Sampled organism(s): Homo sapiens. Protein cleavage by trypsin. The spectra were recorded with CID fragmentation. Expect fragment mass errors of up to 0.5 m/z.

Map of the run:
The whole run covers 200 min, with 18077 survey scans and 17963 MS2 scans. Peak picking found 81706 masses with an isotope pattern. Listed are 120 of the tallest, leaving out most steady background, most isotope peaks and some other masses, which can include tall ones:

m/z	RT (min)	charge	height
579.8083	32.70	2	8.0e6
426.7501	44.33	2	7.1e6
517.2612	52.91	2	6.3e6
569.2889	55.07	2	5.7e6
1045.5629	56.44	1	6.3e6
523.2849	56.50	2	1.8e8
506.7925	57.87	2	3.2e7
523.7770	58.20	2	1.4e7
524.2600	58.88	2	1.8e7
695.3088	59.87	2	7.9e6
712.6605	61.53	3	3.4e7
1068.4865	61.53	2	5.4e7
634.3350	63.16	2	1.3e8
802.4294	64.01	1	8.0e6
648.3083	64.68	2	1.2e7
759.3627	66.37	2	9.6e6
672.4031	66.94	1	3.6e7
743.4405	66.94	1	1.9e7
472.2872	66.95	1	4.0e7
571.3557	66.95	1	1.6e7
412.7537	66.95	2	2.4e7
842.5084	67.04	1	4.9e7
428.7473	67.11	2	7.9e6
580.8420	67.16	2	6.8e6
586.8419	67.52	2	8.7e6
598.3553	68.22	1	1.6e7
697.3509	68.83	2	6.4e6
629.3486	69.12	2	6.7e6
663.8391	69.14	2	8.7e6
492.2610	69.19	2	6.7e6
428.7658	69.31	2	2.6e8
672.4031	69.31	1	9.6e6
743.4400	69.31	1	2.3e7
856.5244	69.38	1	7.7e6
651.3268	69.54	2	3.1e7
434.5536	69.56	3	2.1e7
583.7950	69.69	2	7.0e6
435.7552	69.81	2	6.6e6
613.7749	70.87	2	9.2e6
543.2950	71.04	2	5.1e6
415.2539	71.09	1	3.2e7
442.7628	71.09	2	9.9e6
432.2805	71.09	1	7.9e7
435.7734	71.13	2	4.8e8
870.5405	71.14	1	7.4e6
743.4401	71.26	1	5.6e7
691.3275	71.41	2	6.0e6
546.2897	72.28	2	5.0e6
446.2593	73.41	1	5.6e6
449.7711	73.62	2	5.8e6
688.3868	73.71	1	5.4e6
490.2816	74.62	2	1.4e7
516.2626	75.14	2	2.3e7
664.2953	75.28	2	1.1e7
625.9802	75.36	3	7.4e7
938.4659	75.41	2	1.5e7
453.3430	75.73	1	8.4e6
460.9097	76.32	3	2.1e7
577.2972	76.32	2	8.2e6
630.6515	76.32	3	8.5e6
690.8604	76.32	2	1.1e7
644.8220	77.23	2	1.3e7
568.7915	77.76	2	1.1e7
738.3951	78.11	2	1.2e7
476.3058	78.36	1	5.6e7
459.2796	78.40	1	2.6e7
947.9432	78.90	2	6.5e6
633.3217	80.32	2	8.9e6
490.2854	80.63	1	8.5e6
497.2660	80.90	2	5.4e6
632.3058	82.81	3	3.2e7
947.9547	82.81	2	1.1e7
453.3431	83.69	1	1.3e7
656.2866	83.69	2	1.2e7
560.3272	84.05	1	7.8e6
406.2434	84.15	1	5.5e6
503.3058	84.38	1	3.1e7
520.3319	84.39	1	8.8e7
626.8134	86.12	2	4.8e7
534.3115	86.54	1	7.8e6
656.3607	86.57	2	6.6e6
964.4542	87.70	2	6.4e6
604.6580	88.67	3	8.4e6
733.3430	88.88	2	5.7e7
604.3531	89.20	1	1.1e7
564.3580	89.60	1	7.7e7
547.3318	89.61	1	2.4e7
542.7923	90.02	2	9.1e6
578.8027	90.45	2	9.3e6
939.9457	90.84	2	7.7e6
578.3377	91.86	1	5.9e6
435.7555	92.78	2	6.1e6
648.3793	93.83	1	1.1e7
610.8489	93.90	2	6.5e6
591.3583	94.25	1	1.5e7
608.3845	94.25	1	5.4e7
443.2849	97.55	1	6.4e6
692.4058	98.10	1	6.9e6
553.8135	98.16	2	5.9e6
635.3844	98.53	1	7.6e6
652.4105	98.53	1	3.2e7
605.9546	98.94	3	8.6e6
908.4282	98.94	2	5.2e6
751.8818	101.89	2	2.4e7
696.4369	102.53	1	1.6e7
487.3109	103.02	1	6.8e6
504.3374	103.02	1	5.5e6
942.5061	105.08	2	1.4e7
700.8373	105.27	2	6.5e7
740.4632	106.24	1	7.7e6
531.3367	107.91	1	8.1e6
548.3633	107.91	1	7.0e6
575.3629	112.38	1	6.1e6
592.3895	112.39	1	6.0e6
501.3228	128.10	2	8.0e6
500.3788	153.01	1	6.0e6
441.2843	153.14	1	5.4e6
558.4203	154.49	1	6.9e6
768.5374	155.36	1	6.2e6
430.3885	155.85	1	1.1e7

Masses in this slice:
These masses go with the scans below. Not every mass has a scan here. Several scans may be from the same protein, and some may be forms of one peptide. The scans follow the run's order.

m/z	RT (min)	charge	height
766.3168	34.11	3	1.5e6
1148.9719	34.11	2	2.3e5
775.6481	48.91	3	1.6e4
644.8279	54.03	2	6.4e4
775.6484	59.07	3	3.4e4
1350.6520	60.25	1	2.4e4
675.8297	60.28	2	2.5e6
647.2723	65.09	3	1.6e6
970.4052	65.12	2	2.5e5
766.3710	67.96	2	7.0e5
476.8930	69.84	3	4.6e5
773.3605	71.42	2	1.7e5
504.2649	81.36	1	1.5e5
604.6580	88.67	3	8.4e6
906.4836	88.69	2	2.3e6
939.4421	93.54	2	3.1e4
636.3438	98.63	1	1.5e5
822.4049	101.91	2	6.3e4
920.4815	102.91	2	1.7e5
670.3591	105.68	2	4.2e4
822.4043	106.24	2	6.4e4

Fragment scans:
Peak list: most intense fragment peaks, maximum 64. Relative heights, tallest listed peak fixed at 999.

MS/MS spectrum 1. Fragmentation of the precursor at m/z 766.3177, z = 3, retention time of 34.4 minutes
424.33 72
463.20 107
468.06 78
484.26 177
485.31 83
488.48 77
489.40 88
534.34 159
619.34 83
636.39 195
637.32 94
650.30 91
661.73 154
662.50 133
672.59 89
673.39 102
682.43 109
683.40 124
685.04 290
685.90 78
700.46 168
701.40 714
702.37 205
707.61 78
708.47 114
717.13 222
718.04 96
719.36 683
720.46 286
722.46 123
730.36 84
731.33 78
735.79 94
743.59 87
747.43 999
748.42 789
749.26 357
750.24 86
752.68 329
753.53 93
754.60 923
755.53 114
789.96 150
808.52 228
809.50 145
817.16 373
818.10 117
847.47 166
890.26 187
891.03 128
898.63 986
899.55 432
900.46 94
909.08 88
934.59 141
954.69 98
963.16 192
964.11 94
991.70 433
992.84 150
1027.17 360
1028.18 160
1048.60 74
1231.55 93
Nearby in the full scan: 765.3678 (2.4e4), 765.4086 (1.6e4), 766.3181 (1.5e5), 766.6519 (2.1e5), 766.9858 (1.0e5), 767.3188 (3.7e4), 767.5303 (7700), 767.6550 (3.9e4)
Peptide call: EDAGEYEC[Carbamidomethyl]HASNSQGQASASAK [confident]
What each peak is: 424.33 -> y9++ | 463.20 -> y5 | 468.06 -> y10++ | 484.26 -> b5-H2O | 534.34 -> y6 | 672.59 -> y14++ | 673.39 -> b12-H2O++ | 682.43 -> b12++ | 719.36 -> y8 | 720.46 -> y8 iso1 | 752.68 -> y15++ | 789.96 -> b14++ | 817.16 -> y16++ | 847.47 -> y9 | 898.63 -> y17++ | 909.08 -> b17-H2O++ | 934.59 -> y10 | 963.16 -> y18++ | 991.70 -> y19++ | 1027.17 -> y20++ | 1048.60 -> y11

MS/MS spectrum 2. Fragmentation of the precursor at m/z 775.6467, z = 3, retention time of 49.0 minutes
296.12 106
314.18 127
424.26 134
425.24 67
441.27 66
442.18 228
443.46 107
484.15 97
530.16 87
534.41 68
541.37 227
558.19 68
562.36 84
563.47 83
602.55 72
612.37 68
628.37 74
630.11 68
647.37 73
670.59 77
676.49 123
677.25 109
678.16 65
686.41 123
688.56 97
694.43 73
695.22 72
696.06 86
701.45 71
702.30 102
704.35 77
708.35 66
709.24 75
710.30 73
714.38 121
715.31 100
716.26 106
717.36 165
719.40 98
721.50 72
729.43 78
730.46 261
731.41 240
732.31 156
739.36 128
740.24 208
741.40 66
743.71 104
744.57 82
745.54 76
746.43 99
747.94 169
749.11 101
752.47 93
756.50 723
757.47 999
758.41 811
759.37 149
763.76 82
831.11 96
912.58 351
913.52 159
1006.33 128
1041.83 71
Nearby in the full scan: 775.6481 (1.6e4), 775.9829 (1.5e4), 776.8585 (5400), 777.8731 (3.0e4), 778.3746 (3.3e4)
Peptide call: EDAGEYEC[Carbamidomethyl]HAS[Formyl]NSQGQASASAK [doubtful]; EDAGEYEC[Carbamidomethyl]HASNS[Formyl]QGQASASAK [doubtful]
Too few site-determining ions to place the modification firmly.
What each peak is for the first candidate: 424.26 -> y9++ | 484.15 -> b5-H2O | 534.41 -> y6 | 647.37 -> b6-H2O | 686.41 -> y14++ | 694.43 -> y20+++ | 701.45 -> y8-H2O | 702.30 -> y8-NH3 | 719.40 -> y8 | 740.24 -> b13++ | 757.47 -> y15-H2O++ | 831.11 -> y16++ | 912.58 -> y17++

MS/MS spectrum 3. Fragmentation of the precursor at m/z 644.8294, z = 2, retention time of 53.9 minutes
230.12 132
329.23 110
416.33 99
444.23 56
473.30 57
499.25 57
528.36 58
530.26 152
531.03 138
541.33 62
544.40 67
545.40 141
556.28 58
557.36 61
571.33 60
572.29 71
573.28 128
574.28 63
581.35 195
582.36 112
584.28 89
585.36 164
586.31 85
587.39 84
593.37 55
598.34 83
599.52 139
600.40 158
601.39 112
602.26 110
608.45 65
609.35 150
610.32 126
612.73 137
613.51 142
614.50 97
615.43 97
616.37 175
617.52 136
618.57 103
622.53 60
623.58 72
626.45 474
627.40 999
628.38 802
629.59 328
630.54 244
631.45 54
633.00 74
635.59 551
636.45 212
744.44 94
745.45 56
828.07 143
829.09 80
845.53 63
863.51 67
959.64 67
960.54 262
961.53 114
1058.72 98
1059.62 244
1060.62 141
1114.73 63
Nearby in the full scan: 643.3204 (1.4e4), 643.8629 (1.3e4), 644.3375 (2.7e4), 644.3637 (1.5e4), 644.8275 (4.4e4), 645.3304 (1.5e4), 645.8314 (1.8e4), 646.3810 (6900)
Peptide call: unknown

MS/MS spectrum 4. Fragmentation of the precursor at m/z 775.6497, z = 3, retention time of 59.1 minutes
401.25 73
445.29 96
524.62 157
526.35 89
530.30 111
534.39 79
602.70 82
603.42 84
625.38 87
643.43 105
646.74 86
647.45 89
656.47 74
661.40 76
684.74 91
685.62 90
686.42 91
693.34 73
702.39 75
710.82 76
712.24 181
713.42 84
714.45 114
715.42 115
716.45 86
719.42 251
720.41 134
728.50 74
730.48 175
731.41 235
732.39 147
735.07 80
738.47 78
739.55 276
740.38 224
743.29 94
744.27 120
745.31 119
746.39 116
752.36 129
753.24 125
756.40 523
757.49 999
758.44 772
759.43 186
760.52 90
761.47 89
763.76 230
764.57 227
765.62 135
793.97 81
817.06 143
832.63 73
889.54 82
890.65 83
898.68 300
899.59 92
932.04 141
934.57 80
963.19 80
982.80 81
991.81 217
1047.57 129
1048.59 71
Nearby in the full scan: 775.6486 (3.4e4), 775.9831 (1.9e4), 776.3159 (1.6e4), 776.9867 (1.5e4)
Relative to scan 1, this peptide measures about 28.00 Da heavier. Recurring here: that scan's y6, y8, y10, y15++, y16++, y17++ and y18++.
Peptide call: [Formyl]-EDAGEYEC[Carbamidomethyl]HASNSQGQASASAK [fairly confident]
What each peak is: 401.25 -> b4 | 445.29 -> y5-H2O | 530.30 -> b5 | 534.39 -> y6 | 661.40 -> y19+++ | 693.34 -> b6 | 702.39 -> y8-NH3 | 719.42 -> y8 | 720.41 -> y8 iso1 | 752.36 -> y15++ | 817.06 -> y16++ | 832.63 -> b15++ | 898.68 -> y17++ | 932.04 -> b17++ | 934.57 -> y10 | 963.19 -> y18++

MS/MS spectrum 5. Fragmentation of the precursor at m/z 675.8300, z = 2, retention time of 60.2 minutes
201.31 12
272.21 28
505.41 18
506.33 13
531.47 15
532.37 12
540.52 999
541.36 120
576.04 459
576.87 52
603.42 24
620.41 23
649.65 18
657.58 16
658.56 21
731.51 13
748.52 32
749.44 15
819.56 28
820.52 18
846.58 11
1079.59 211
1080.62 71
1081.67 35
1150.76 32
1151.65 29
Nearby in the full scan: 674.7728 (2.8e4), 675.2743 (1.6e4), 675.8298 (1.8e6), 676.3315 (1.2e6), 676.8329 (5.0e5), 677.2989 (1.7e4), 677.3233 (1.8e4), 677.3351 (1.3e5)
Peptide call: SLAPYAQDTQEK [confident]
What each peak is: 272.21 -> b3 | 505.41 -> y4 | 540.52 -> y9++ | 576.04 -> y10++ | 620.41 -> y5 | 748.52 -> y6 | 749.44 -> y6 iso1 | 819.56 -> y7 | 820.52 -> y7 iso1 | 846.58 -> b8 | 1079.59 -> y9 | 1080.62 -> y9 iso1 | 1150.76 -> y10 | 1151.65 -> y10 iso1

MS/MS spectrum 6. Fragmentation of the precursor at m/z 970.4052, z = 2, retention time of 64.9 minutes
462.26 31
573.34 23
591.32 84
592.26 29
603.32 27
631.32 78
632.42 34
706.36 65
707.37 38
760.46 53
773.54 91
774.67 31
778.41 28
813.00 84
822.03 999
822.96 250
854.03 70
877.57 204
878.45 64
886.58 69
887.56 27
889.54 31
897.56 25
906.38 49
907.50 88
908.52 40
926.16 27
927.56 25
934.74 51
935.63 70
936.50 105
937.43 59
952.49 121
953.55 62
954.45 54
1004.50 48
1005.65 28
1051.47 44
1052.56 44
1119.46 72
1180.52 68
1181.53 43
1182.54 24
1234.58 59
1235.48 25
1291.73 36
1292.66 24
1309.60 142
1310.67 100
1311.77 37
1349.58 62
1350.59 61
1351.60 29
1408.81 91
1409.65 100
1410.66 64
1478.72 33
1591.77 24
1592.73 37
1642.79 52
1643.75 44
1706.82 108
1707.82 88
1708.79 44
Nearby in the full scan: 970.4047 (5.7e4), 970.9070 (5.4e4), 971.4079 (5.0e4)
Peptide call: APEPHVEEDDDDELDSK [confident]
What each peak is: 462.26 -> y4 | 573.34 -> y5-H2O | 591.32 -> y5 | 592.26 -> y5 iso1 | 603.32 -> a6 | 631.32 -> b6 | 632.42 -> b6 iso1 | 706.36 -> y6 | 707.37 -> y6 iso1 | 760.46 -> b7 | 773.54 -> y13++ | 813.00 -> y14-H2O++ | 822.03 -> y14++ | 877.57 -> y15-H2O++ | 886.58 -> y15++ | 889.54 -> b8 | 936.50 -> y8 | 937.43 -> y8 iso1 | 1004.50 -> b9 | 1005.65 -> b9 iso1 | 1051.47 -> y9 | 1119.46 -> b10 | 1180.52 -> y10 | 1181.53 -> y10 iso1 | 1234.58 -> b11 | 1235.48 -> b11 iso1 | 1309.60 -> y11 | 1310.67 -> y11 iso1 | 1349.58 -> b12 | 1350.59 -> b12 iso1 | 1408.81 -> y12 | 1409.65 -> y12 iso1 | 1478.72 -> b13 | 1591.77 -> b14 | 1642.79 -> y14 | 1643.75 -> y14 iso1 | 1706.82 -> b15 | 1707.82 -> b15 iso1

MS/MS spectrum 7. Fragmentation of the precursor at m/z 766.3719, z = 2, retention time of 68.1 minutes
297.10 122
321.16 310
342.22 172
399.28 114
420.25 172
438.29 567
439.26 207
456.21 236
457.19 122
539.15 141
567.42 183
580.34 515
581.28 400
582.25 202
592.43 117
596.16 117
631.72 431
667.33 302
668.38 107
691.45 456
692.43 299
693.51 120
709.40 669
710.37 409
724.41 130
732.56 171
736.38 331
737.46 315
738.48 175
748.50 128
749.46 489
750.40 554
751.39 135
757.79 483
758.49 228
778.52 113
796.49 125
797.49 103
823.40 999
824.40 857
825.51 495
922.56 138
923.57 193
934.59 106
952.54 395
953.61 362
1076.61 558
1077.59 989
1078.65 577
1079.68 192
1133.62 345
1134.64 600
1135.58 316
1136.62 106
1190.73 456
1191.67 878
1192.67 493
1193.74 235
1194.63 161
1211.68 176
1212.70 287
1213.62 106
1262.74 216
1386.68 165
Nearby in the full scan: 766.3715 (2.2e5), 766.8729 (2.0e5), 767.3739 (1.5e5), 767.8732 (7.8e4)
Peptide call: AGAAAGGPGVSGVC[Carbamidomethyl]VC[Propionamide]K [leaning]
What each peak is: 321.16 -> y2 | 342.22 -> b5 | 399.28 -> b6 | 420.25 -> y3 | 438.29 -> b7-H2O | 439.26 -> b7-H2O iso1 | 456.21 -> b7 | 567.42 -> y11++ | 580.34 -> y4 | 592.43 -> b9-H2O | 691.45 -> b10-H2O | 709.40 -> b10 | 736.38 -> y6 | 757.79 -> precursor-H2O++ | 778.52 -> b11-H2O | 796.49 -> b11 | 823.40 -> y7 | 922.56 -> y8 | 934.59 -> b13-H2O | 952.54 -> b13 | 1076.61 -> y10 | 1133.62 -> y11 | 1190.73 -> y12 | 1211.68 -> b15 | 1386.68 -> y15-NH3

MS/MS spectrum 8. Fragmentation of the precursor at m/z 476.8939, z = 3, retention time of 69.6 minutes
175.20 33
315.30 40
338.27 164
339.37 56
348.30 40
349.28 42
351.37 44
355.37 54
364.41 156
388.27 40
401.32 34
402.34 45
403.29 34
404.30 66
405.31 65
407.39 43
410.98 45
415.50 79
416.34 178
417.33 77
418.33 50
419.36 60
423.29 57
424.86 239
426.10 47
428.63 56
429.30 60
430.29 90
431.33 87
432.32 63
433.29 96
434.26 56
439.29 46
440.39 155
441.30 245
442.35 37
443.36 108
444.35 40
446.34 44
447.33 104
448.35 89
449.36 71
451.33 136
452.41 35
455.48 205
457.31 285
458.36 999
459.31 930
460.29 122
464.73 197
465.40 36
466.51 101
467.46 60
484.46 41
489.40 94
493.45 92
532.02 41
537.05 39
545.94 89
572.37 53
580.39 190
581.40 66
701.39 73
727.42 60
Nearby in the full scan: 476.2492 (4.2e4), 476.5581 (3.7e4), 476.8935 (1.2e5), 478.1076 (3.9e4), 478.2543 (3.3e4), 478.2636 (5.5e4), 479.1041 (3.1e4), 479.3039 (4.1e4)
Peptide call: KWQEEM[Oxidation]ELYR as its M+1 isotope [fairly confident]
What each peak is: 175.20 -> y1 | 315.30 -> b2 | 338.27 -> y2 | 364.41 -> y5++ | 424.86 -> b6++ | 433.29 -> y3-H2O | 443.36 -> b3 | 444.35 -> b3 iso1 | 451.33 -> y3 | 452.41 -> y3 iso1 | 489.40 -> b7++ | 493.45 -> y7++ | 545.94 -> b8++ | 572.37 -> b4 | 580.39 -> y4 | 581.40 -> y4 iso1 | 701.39 -> b5 | 727.42 -> y5

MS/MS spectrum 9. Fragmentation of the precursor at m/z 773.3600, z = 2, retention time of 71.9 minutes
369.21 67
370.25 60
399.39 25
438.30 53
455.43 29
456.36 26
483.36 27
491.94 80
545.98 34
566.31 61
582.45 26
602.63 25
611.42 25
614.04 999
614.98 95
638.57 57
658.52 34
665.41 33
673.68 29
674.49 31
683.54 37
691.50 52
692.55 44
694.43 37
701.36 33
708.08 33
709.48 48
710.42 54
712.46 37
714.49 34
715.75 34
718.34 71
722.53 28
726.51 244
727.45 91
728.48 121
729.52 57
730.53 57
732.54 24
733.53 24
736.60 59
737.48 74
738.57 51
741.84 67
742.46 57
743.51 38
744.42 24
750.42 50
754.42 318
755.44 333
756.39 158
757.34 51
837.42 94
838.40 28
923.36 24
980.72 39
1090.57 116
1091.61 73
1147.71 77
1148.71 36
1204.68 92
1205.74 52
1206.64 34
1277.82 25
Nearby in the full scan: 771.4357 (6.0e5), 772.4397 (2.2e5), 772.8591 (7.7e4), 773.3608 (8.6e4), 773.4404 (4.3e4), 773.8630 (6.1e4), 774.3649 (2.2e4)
Peptide call: AGAAAGGPGVS[Formyl]GVC[Carbamidomethyl]VC[Carbamidomethyl]K [fairly confident]
What each peak is: 399.39 -> b6 | 438.30 -> b7-H2O | 566.31 -> y4 | 665.41 -> y5 | 691.50 -> b10-H2O | 722.53 -> y6 | 837.42 -> y7 | 838.40 -> y7 iso1 | 1090.57 -> y10 | 1091.61 -> y10 iso1 | 1204.68 -> y12 | 1205.74 -> y12 iso1

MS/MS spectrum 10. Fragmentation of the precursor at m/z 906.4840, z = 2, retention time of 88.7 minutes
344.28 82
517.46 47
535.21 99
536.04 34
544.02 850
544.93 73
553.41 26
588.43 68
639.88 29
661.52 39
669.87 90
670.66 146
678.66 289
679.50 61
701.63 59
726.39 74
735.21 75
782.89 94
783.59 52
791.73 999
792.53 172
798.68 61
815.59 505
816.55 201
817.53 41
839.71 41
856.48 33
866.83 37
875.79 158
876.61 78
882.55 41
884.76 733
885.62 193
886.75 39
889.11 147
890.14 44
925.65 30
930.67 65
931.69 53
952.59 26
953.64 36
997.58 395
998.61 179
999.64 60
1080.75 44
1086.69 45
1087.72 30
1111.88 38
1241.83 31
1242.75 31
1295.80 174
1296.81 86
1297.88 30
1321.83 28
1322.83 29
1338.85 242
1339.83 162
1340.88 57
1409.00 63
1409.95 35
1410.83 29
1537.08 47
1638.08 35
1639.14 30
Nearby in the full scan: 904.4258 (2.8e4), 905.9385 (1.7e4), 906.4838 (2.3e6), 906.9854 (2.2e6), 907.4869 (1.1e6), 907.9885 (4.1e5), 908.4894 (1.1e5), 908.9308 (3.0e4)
Peptide call: TELLPGDRDNLAIQTR [confident]
What each peak is: 344.28 -> b3 | 517.46 -> y4 | 544.02 -> y9++ | 588.43 -> y5 | 678.66 -> y12++ | 701.63 -> y6 | 726.39 -> b7 | 735.21 -> y13++ | 791.73 -> y14++ | 815.59 -> y7 | 816.55 -> y7 iso1 | 882.55 -> b8 | 930.67 -> y8 | 997.58 -> b9 | 998.61 -> b9 iso1 | 1086.69 -> y9 | 1087.72 -> y9 iso1 | 1295.80 -> b12 | 1296.81 -> b12 iso1 | 1338.85 -> y12-NH3 | 1339.83 -> y12-NH3 iso1 | 1638.08 -> b15 | 1639.14 -> b15 iso1

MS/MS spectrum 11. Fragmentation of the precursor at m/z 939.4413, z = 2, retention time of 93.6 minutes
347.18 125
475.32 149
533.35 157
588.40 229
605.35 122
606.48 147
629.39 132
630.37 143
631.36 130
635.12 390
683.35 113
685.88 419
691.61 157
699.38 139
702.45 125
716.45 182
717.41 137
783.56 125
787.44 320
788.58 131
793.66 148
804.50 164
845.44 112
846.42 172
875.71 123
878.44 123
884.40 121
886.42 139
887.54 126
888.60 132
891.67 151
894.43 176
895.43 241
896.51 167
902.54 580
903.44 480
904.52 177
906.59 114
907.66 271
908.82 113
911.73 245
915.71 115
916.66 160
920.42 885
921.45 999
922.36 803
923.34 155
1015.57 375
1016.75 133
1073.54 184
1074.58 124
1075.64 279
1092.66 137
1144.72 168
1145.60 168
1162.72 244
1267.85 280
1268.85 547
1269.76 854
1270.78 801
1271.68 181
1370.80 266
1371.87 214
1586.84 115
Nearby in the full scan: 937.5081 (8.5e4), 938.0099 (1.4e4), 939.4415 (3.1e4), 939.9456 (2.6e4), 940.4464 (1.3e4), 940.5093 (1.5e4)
Peptide call: QYTS[Formyl]PEEIDAQLQAEK [tentative]; QYT[Formyl]SPEEIDAQLQAEK [doubtful]
Too few site-determining ions to place the modification firmly.
What each peak is for the first candidate: 347.18 -> y3 | 475.32 -> y4 | 588.40 -> y5 | 605.35 -> b5 | 685.88 -> y12++ | 699.38 -> y6-NH3 | 716.45 -> y6 | 787.44 -> y7 | 788.58 -> y7 iso1 | 845.44 -> b7-H2O | 846.42 -> b7-NH3 | 875.71 -> y15++ | 902.54 -> y8 | 1015.57 -> y9 | 1016.75 -> y9 iso1 | 1073.54 -> b9-H2O | 1074.58 -> b9-H2O iso1 | 1144.72 -> y10 | 1370.80 -> y12 | 1371.87 -> y12 iso1 | 1586.84 -> y14

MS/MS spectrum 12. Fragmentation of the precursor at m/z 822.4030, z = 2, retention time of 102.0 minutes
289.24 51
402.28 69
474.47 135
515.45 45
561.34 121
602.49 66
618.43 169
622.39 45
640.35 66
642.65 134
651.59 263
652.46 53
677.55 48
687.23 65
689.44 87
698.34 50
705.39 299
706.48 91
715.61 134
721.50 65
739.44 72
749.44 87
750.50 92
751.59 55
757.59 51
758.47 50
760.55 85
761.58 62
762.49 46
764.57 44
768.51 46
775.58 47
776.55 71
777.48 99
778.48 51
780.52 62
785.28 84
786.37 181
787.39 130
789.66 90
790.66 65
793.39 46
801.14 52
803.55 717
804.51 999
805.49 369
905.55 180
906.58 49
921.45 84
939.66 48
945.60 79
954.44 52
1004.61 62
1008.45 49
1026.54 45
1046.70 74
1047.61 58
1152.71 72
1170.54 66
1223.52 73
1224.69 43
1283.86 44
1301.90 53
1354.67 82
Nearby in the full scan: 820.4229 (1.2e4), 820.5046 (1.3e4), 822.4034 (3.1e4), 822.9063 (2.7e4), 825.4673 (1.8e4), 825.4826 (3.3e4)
Peptide call: TLMM[Oxidation]FVTVSGSPTEK [tentative]; TLM[Oxidation]MFVTVSGSPTEK [tentative]
Too few site-determining ions to place the modification firmly.
What each peak is for the first candidate: 474.47 -> y4 | 561.34 -> y5 | 618.43 -> y6 | 622.39 -> b5-H2O | 640.35 -> b5 | 705.39 -> y7 | 706.48 -> y7 iso1 | 715.61 -> y13++ | 721.50 -> b6-H2O | 739.44 -> b6 | 804.51 -> y8 | 805.49 -> y8 iso1 | 905.55 -> y9 | 906.58 -> y9 iso1 | 921.45 -> b8-H2O | 939.66 -> b8 | 1004.61 -> y10 | 1026.54 -> b9 | 1152.71 -> b11-H2O | 1170.54 -> b11

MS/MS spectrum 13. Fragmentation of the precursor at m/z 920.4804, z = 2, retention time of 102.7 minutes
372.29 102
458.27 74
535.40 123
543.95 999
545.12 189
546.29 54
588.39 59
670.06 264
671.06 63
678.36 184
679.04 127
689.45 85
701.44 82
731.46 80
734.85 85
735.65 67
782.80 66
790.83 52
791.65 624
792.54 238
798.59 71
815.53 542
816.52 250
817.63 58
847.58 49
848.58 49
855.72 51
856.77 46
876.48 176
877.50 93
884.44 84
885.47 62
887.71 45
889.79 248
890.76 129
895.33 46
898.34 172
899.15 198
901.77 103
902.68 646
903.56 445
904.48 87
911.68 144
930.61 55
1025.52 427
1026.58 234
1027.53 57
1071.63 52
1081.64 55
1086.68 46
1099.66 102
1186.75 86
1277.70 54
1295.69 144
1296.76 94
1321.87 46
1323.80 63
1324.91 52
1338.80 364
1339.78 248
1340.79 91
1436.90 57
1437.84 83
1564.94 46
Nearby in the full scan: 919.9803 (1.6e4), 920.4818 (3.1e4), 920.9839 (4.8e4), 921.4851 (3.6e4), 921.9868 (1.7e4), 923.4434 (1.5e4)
Against scan 10, this peptide measures about 27.99 Da heavier. Recurring here: that scan's y6, y7, y8, y9, y9++, y12++, y13++ and y14++. Shifted by that mass: scan 10's b3 to 372.29, b9 to 1025.52, b12 to 1323.80.
Peptide call: [Formyl]-TELLPGDRDNLAIQTR [leaning]; T[Formyl]ELLPGDRDNLAIQTR [doubtful]
Too few site-determining ions to place the modification firmly.
What each peak is for the first candidate: 372.29 -> b3 | 543.95 -> y9++ | 588.39 -> y5 | 678.36 -> y12++ | 701.44 -> y6 | 734.85 -> y13++ | 791.65 -> y14++ | 798.59 -> y7-NH3 | 815.53 -> y7 | 816.52 -> y7 iso1 | 911.68 -> precursor-H2O++ | 930.61 -> y8 | 1025.52 -> b9 | 1026.58 -> b9 iso1 | 1086.68 -> y9 | 1295.69 -> a12 | 1323.80 -> b12 | 1324.91 -> b12 iso1 | 1436.90 -> b13

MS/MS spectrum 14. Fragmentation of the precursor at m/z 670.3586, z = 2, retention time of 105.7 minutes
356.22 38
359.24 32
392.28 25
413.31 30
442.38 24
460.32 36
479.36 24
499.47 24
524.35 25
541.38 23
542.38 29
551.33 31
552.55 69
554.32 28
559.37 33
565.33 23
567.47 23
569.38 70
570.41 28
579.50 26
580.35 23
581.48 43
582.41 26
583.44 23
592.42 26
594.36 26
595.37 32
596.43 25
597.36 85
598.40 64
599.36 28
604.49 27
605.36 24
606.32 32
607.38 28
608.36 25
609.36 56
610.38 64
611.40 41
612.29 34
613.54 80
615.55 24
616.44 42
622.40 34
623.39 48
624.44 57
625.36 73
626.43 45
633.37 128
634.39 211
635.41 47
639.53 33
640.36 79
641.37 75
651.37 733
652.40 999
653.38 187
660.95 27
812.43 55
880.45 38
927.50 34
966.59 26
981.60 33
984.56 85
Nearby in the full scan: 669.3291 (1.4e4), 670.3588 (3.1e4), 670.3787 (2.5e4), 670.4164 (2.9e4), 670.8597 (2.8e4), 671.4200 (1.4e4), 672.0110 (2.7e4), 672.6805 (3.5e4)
Peptide call: [Formyl]-TLLGDGPVVTDPK [tentative]
What each peak is: 356.22 -> b3 | 359.24 -> y3 | 413.31 -> b4 | 460.32 -> y4 | 559.37 -> y5 | 640.36 -> y6-H2O | 812.43 -> y8 | 880.45 -> b9 | 927.50 -> y9 | 981.60 -> b10 | 984.56 -> y10

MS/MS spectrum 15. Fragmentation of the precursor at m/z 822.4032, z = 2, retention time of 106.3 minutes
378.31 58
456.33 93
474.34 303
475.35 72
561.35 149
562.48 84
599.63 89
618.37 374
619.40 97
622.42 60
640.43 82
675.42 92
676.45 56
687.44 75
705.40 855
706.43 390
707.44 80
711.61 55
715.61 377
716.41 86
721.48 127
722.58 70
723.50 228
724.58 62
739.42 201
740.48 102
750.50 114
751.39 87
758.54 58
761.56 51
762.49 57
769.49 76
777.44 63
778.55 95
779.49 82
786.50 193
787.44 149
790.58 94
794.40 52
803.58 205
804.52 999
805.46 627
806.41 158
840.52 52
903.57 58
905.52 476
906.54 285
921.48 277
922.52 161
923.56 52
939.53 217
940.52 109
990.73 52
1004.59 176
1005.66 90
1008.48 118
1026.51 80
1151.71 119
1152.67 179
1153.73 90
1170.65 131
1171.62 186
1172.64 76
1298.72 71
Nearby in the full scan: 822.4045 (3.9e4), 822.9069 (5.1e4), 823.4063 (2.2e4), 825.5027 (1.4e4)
Peptide call: TLMM[Oxidation]FVTVSGSPTEK [fairly confident]; TLM[Oxidation]MFVTVSGSPTEK [doubtful]
Too few site-determining ions to place the modification firmly.
What each peak is for the first candidate: 456.33 -> y4-H2O | 474.34 -> y4 | 561.35 -> y5 | 618.37 -> y6 | 619.40 -> y6 iso1 | 622.42 -> b5-H2O | 640.43 -> b5 | 687.44 -> y7-H2O | 705.40 -> y7 | 706.43 -> y7 iso1 | 715.61 -> y13++ | 721.48 -> b6-H2O | 722.58 -> b6-H2O iso1 | 739.42 -> b6 | 740.48 -> b6 iso1 | 786.50 -> y8-H2O | 804.52 -> y8 | 805.46 -> y8 iso1 | 840.52 -> b7 | 905.52 -> y9 | 906.54 -> y9 iso1 | 921.48 -> b8-H2O | 922.52 -> b8-H2O iso1 | 939.53 -> b8 | 940.52 -> b8 iso1 | 1004.59 -> y10 | 1005.66 -> y10 iso1 | 1008.48 -> b9-H2O | 1026.51 -> b9 | 1151.71 -> y11 | 1152.67 -> b11-H2O | 1153.73 -> b11-H2O iso1 | 1170.65 -> b11 | 1298.72 -> y12

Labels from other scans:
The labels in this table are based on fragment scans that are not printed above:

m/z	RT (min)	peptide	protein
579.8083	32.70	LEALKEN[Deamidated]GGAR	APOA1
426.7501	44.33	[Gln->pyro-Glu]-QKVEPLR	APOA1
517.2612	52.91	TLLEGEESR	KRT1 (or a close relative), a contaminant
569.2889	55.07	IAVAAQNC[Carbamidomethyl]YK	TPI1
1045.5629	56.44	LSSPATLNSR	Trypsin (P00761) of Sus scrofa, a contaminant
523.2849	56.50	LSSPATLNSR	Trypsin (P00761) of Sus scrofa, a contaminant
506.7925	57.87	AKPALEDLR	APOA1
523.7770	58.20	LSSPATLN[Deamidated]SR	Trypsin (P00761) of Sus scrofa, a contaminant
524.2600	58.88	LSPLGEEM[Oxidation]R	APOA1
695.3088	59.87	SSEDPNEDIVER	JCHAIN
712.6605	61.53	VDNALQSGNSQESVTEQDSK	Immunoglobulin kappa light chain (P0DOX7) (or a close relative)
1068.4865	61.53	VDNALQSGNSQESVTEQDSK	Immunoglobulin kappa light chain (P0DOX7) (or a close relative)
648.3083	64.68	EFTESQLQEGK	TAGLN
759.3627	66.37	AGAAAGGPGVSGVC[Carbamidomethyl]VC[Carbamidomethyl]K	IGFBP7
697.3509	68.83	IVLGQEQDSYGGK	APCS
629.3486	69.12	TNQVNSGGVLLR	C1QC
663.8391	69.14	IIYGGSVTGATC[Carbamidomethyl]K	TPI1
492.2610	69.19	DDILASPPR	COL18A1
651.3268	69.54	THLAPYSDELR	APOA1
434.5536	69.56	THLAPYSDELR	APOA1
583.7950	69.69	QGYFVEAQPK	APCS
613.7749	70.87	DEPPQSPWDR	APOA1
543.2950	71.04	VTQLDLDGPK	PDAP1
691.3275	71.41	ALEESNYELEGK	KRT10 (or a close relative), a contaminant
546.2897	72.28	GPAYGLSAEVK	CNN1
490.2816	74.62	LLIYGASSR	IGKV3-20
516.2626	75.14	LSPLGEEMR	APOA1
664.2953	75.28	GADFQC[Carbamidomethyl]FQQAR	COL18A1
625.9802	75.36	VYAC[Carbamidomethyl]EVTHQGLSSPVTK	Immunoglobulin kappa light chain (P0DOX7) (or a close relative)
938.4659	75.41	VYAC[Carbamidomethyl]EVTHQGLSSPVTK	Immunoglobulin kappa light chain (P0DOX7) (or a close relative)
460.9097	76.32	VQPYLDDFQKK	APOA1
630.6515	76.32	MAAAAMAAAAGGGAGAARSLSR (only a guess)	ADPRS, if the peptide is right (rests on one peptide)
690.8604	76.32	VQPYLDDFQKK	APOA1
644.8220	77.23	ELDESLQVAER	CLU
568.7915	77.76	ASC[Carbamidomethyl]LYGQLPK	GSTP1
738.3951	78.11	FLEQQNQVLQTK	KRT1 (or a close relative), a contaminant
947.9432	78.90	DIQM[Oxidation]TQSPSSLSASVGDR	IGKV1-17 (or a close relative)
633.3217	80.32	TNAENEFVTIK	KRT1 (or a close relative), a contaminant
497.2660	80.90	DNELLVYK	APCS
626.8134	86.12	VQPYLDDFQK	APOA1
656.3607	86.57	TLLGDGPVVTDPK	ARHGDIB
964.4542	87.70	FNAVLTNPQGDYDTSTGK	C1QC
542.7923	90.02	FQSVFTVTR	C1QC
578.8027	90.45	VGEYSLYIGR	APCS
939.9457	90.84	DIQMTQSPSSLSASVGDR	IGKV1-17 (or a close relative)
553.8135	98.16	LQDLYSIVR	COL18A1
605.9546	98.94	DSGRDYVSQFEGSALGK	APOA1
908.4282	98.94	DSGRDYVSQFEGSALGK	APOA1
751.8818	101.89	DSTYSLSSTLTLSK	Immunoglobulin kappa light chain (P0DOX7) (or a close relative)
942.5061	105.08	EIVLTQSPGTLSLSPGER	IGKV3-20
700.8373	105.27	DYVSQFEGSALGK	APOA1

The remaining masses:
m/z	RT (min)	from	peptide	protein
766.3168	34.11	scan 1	EDAGEYEC[Carbamidomethyl]HASNSQGQASASAK	IGFBP7
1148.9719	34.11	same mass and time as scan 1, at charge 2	EDAGEYEC[Carbamidomethyl]HASNSQGQASASAK	IGFBP7
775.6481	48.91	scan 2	EDAGEYEC[Carbamidomethyl]HAS[Formyl]NSQGQASASAK (only a guess)	IGFBP7, if the peptide is right
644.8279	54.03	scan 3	unassigned	-
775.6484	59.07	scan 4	[Formyl]-EDAGEYEC[Carbamidomethyl]HASNSQGQASASAK	IGFBP7
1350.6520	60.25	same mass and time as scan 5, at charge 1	SLAPYAQDTQEK	APOA4
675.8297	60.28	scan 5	SLAPYAQDTQEK	APOA4
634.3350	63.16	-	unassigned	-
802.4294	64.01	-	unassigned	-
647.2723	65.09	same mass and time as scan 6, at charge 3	APEPHVEEDDDDELDSK	ARHGDIB
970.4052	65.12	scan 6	APEPHVEEDDDDELDSK	ARHGDIB
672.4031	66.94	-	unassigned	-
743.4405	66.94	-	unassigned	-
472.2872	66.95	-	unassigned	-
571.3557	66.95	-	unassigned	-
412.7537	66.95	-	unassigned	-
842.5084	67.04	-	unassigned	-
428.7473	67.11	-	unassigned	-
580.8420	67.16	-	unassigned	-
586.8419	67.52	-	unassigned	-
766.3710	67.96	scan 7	AGAAAGGPGVSGVC[Carbamidomethyl]VC[Propionamide]K (uncertain)	IGFBP7, if the peptide is right
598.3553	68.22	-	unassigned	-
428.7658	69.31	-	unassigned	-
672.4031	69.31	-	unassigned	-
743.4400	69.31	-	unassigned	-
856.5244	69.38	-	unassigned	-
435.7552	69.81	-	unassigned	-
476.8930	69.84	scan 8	KWQEEM[Oxidation]ELYR as its M+1 isotope	APOA1
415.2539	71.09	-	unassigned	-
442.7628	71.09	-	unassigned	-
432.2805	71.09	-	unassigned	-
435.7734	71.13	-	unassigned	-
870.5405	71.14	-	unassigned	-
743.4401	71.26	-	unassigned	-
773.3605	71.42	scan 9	AGAAAGGPGVS[Formyl]GVC[Carbamidomethyl]VC[Carbamidomethyl]K	IGFBP7
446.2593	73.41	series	likely an ethoxylated polymer, in a series 44.026 Da apart in neutral mass	-
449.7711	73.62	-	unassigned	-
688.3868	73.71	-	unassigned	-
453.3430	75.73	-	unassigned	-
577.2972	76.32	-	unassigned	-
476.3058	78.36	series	likely an ethoxylated polymer, in a series 44.026 Da apart in neutral mass	-
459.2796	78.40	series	likely an ethoxylated polymer, in a series 44.026 Da apart in neutral mass	-
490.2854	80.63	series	likely an ethoxylated polymer, in a series 44.026 Da apart in neutral mass	-
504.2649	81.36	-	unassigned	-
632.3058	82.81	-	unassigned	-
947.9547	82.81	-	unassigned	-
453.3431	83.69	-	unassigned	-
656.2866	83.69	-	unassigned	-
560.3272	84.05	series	likely an ethoxylated polymer, in a series 44.026 Da apart in neutral mass	-
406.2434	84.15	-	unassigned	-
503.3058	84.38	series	likely an ethoxylated polymer, in a series 44.026 Da apart in neutral mass	-
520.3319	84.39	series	likely an ethoxylated polymer, in a series 44.026 Da apart in neutral mass	-
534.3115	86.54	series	likely an ethoxylated polymer, in a series 44.026 Da apart in neutral mass	-
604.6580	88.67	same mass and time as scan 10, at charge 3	TELLPGDRDNLAIQTR	IGFBP7
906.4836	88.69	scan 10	TELLPGDRDNLAIQTR	IGFBP7
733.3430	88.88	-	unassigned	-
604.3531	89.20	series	likely an ethoxylated polymer, in a series 44.026 Da apart in neutral mass	-
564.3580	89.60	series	likely an ethoxylated polymer, in a series 44.026 Da apart in neutral mass	-
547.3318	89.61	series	likely an ethoxylated polymer, in a series 44.026 Da apart in neutral mass	-
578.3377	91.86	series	likely an ethoxylated polymer, in a series 44.026 Da apart in neutral mass	-
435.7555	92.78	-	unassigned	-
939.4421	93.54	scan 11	QYTS[Formyl]PEEIDAQLQAEK (site uncertain)	PDAP1
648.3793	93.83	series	likely an ethoxylated polymer, in a series 44.026 Da apart in neutral mass	-
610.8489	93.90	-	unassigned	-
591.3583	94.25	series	likely an ethoxylated polymer, in a series 44.026 Da apart in neutral mass	-
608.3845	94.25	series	likely an ethoxylated polymer, in a series 44.026 Da apart in neutral mass	-
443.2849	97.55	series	likely an ethoxylated polymer, in a series 44.026 Da apart in neutral mass	-
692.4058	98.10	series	likely an ethoxylated polymer, in a series 44.026 Da apart in neutral mass	-
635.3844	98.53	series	likely an ethoxylated polymer, in a series 44.026 Da apart in neutral mass	-
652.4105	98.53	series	likely an ethoxylated polymer, in a series 44.026 Da apart in neutral mass	-
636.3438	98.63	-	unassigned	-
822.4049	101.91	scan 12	TLMM[Oxidation]FVTVSGSPTEK (site uncertain)	MESD
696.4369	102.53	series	likely an ethoxylated polymer, in a series 44.026 Da apart in neutral mass	-
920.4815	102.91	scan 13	[Formyl]-TELLPGDRDNLAIQTR (site uncertain)	IGFBP7
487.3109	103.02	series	likely an ethoxylated polymer, in a series 44.026 Da apart in neutral mass	-
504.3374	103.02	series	likely an ethoxylated polymer, in a series 44.026 Da apart in neutral mass	-
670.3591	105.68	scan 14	[Formyl]-TLLGDGPVVTDPK (only a guess)	ARHGDIB, if the peptide is right
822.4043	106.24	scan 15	TLMM[Oxidation]FVTVSGSPTEK (site uncertain)	MESD
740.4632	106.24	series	likely an ethoxylated polymer, in a series 44.026 Da apart in neutral mass	-
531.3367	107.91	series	likely an ethoxylated polymer, in a series 44.026 Da apart in neutral mass	-
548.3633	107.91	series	likely an ethoxylated polymer, in a series 44.026 Da apart in neutral mass	-
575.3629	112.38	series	likely an ethoxylated polymer, in a series 44.026 Da apart in neutral mass	-
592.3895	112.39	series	likely an ethoxylated polymer, in a series 44.026 Da apart in neutral mass	-
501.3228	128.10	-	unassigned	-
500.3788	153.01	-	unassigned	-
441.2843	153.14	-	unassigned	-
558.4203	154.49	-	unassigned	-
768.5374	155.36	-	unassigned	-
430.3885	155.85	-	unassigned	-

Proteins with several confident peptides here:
- Scans 1, 4, 9, 10 and 13: 3 peptides of Insulin-like growth factor-binding protein 7 (IGFBP7, Q16270). These scans cover residues 98-114, 206-221 and 241-262 of its 282 residues. Scans 2 and 7 may belong here too.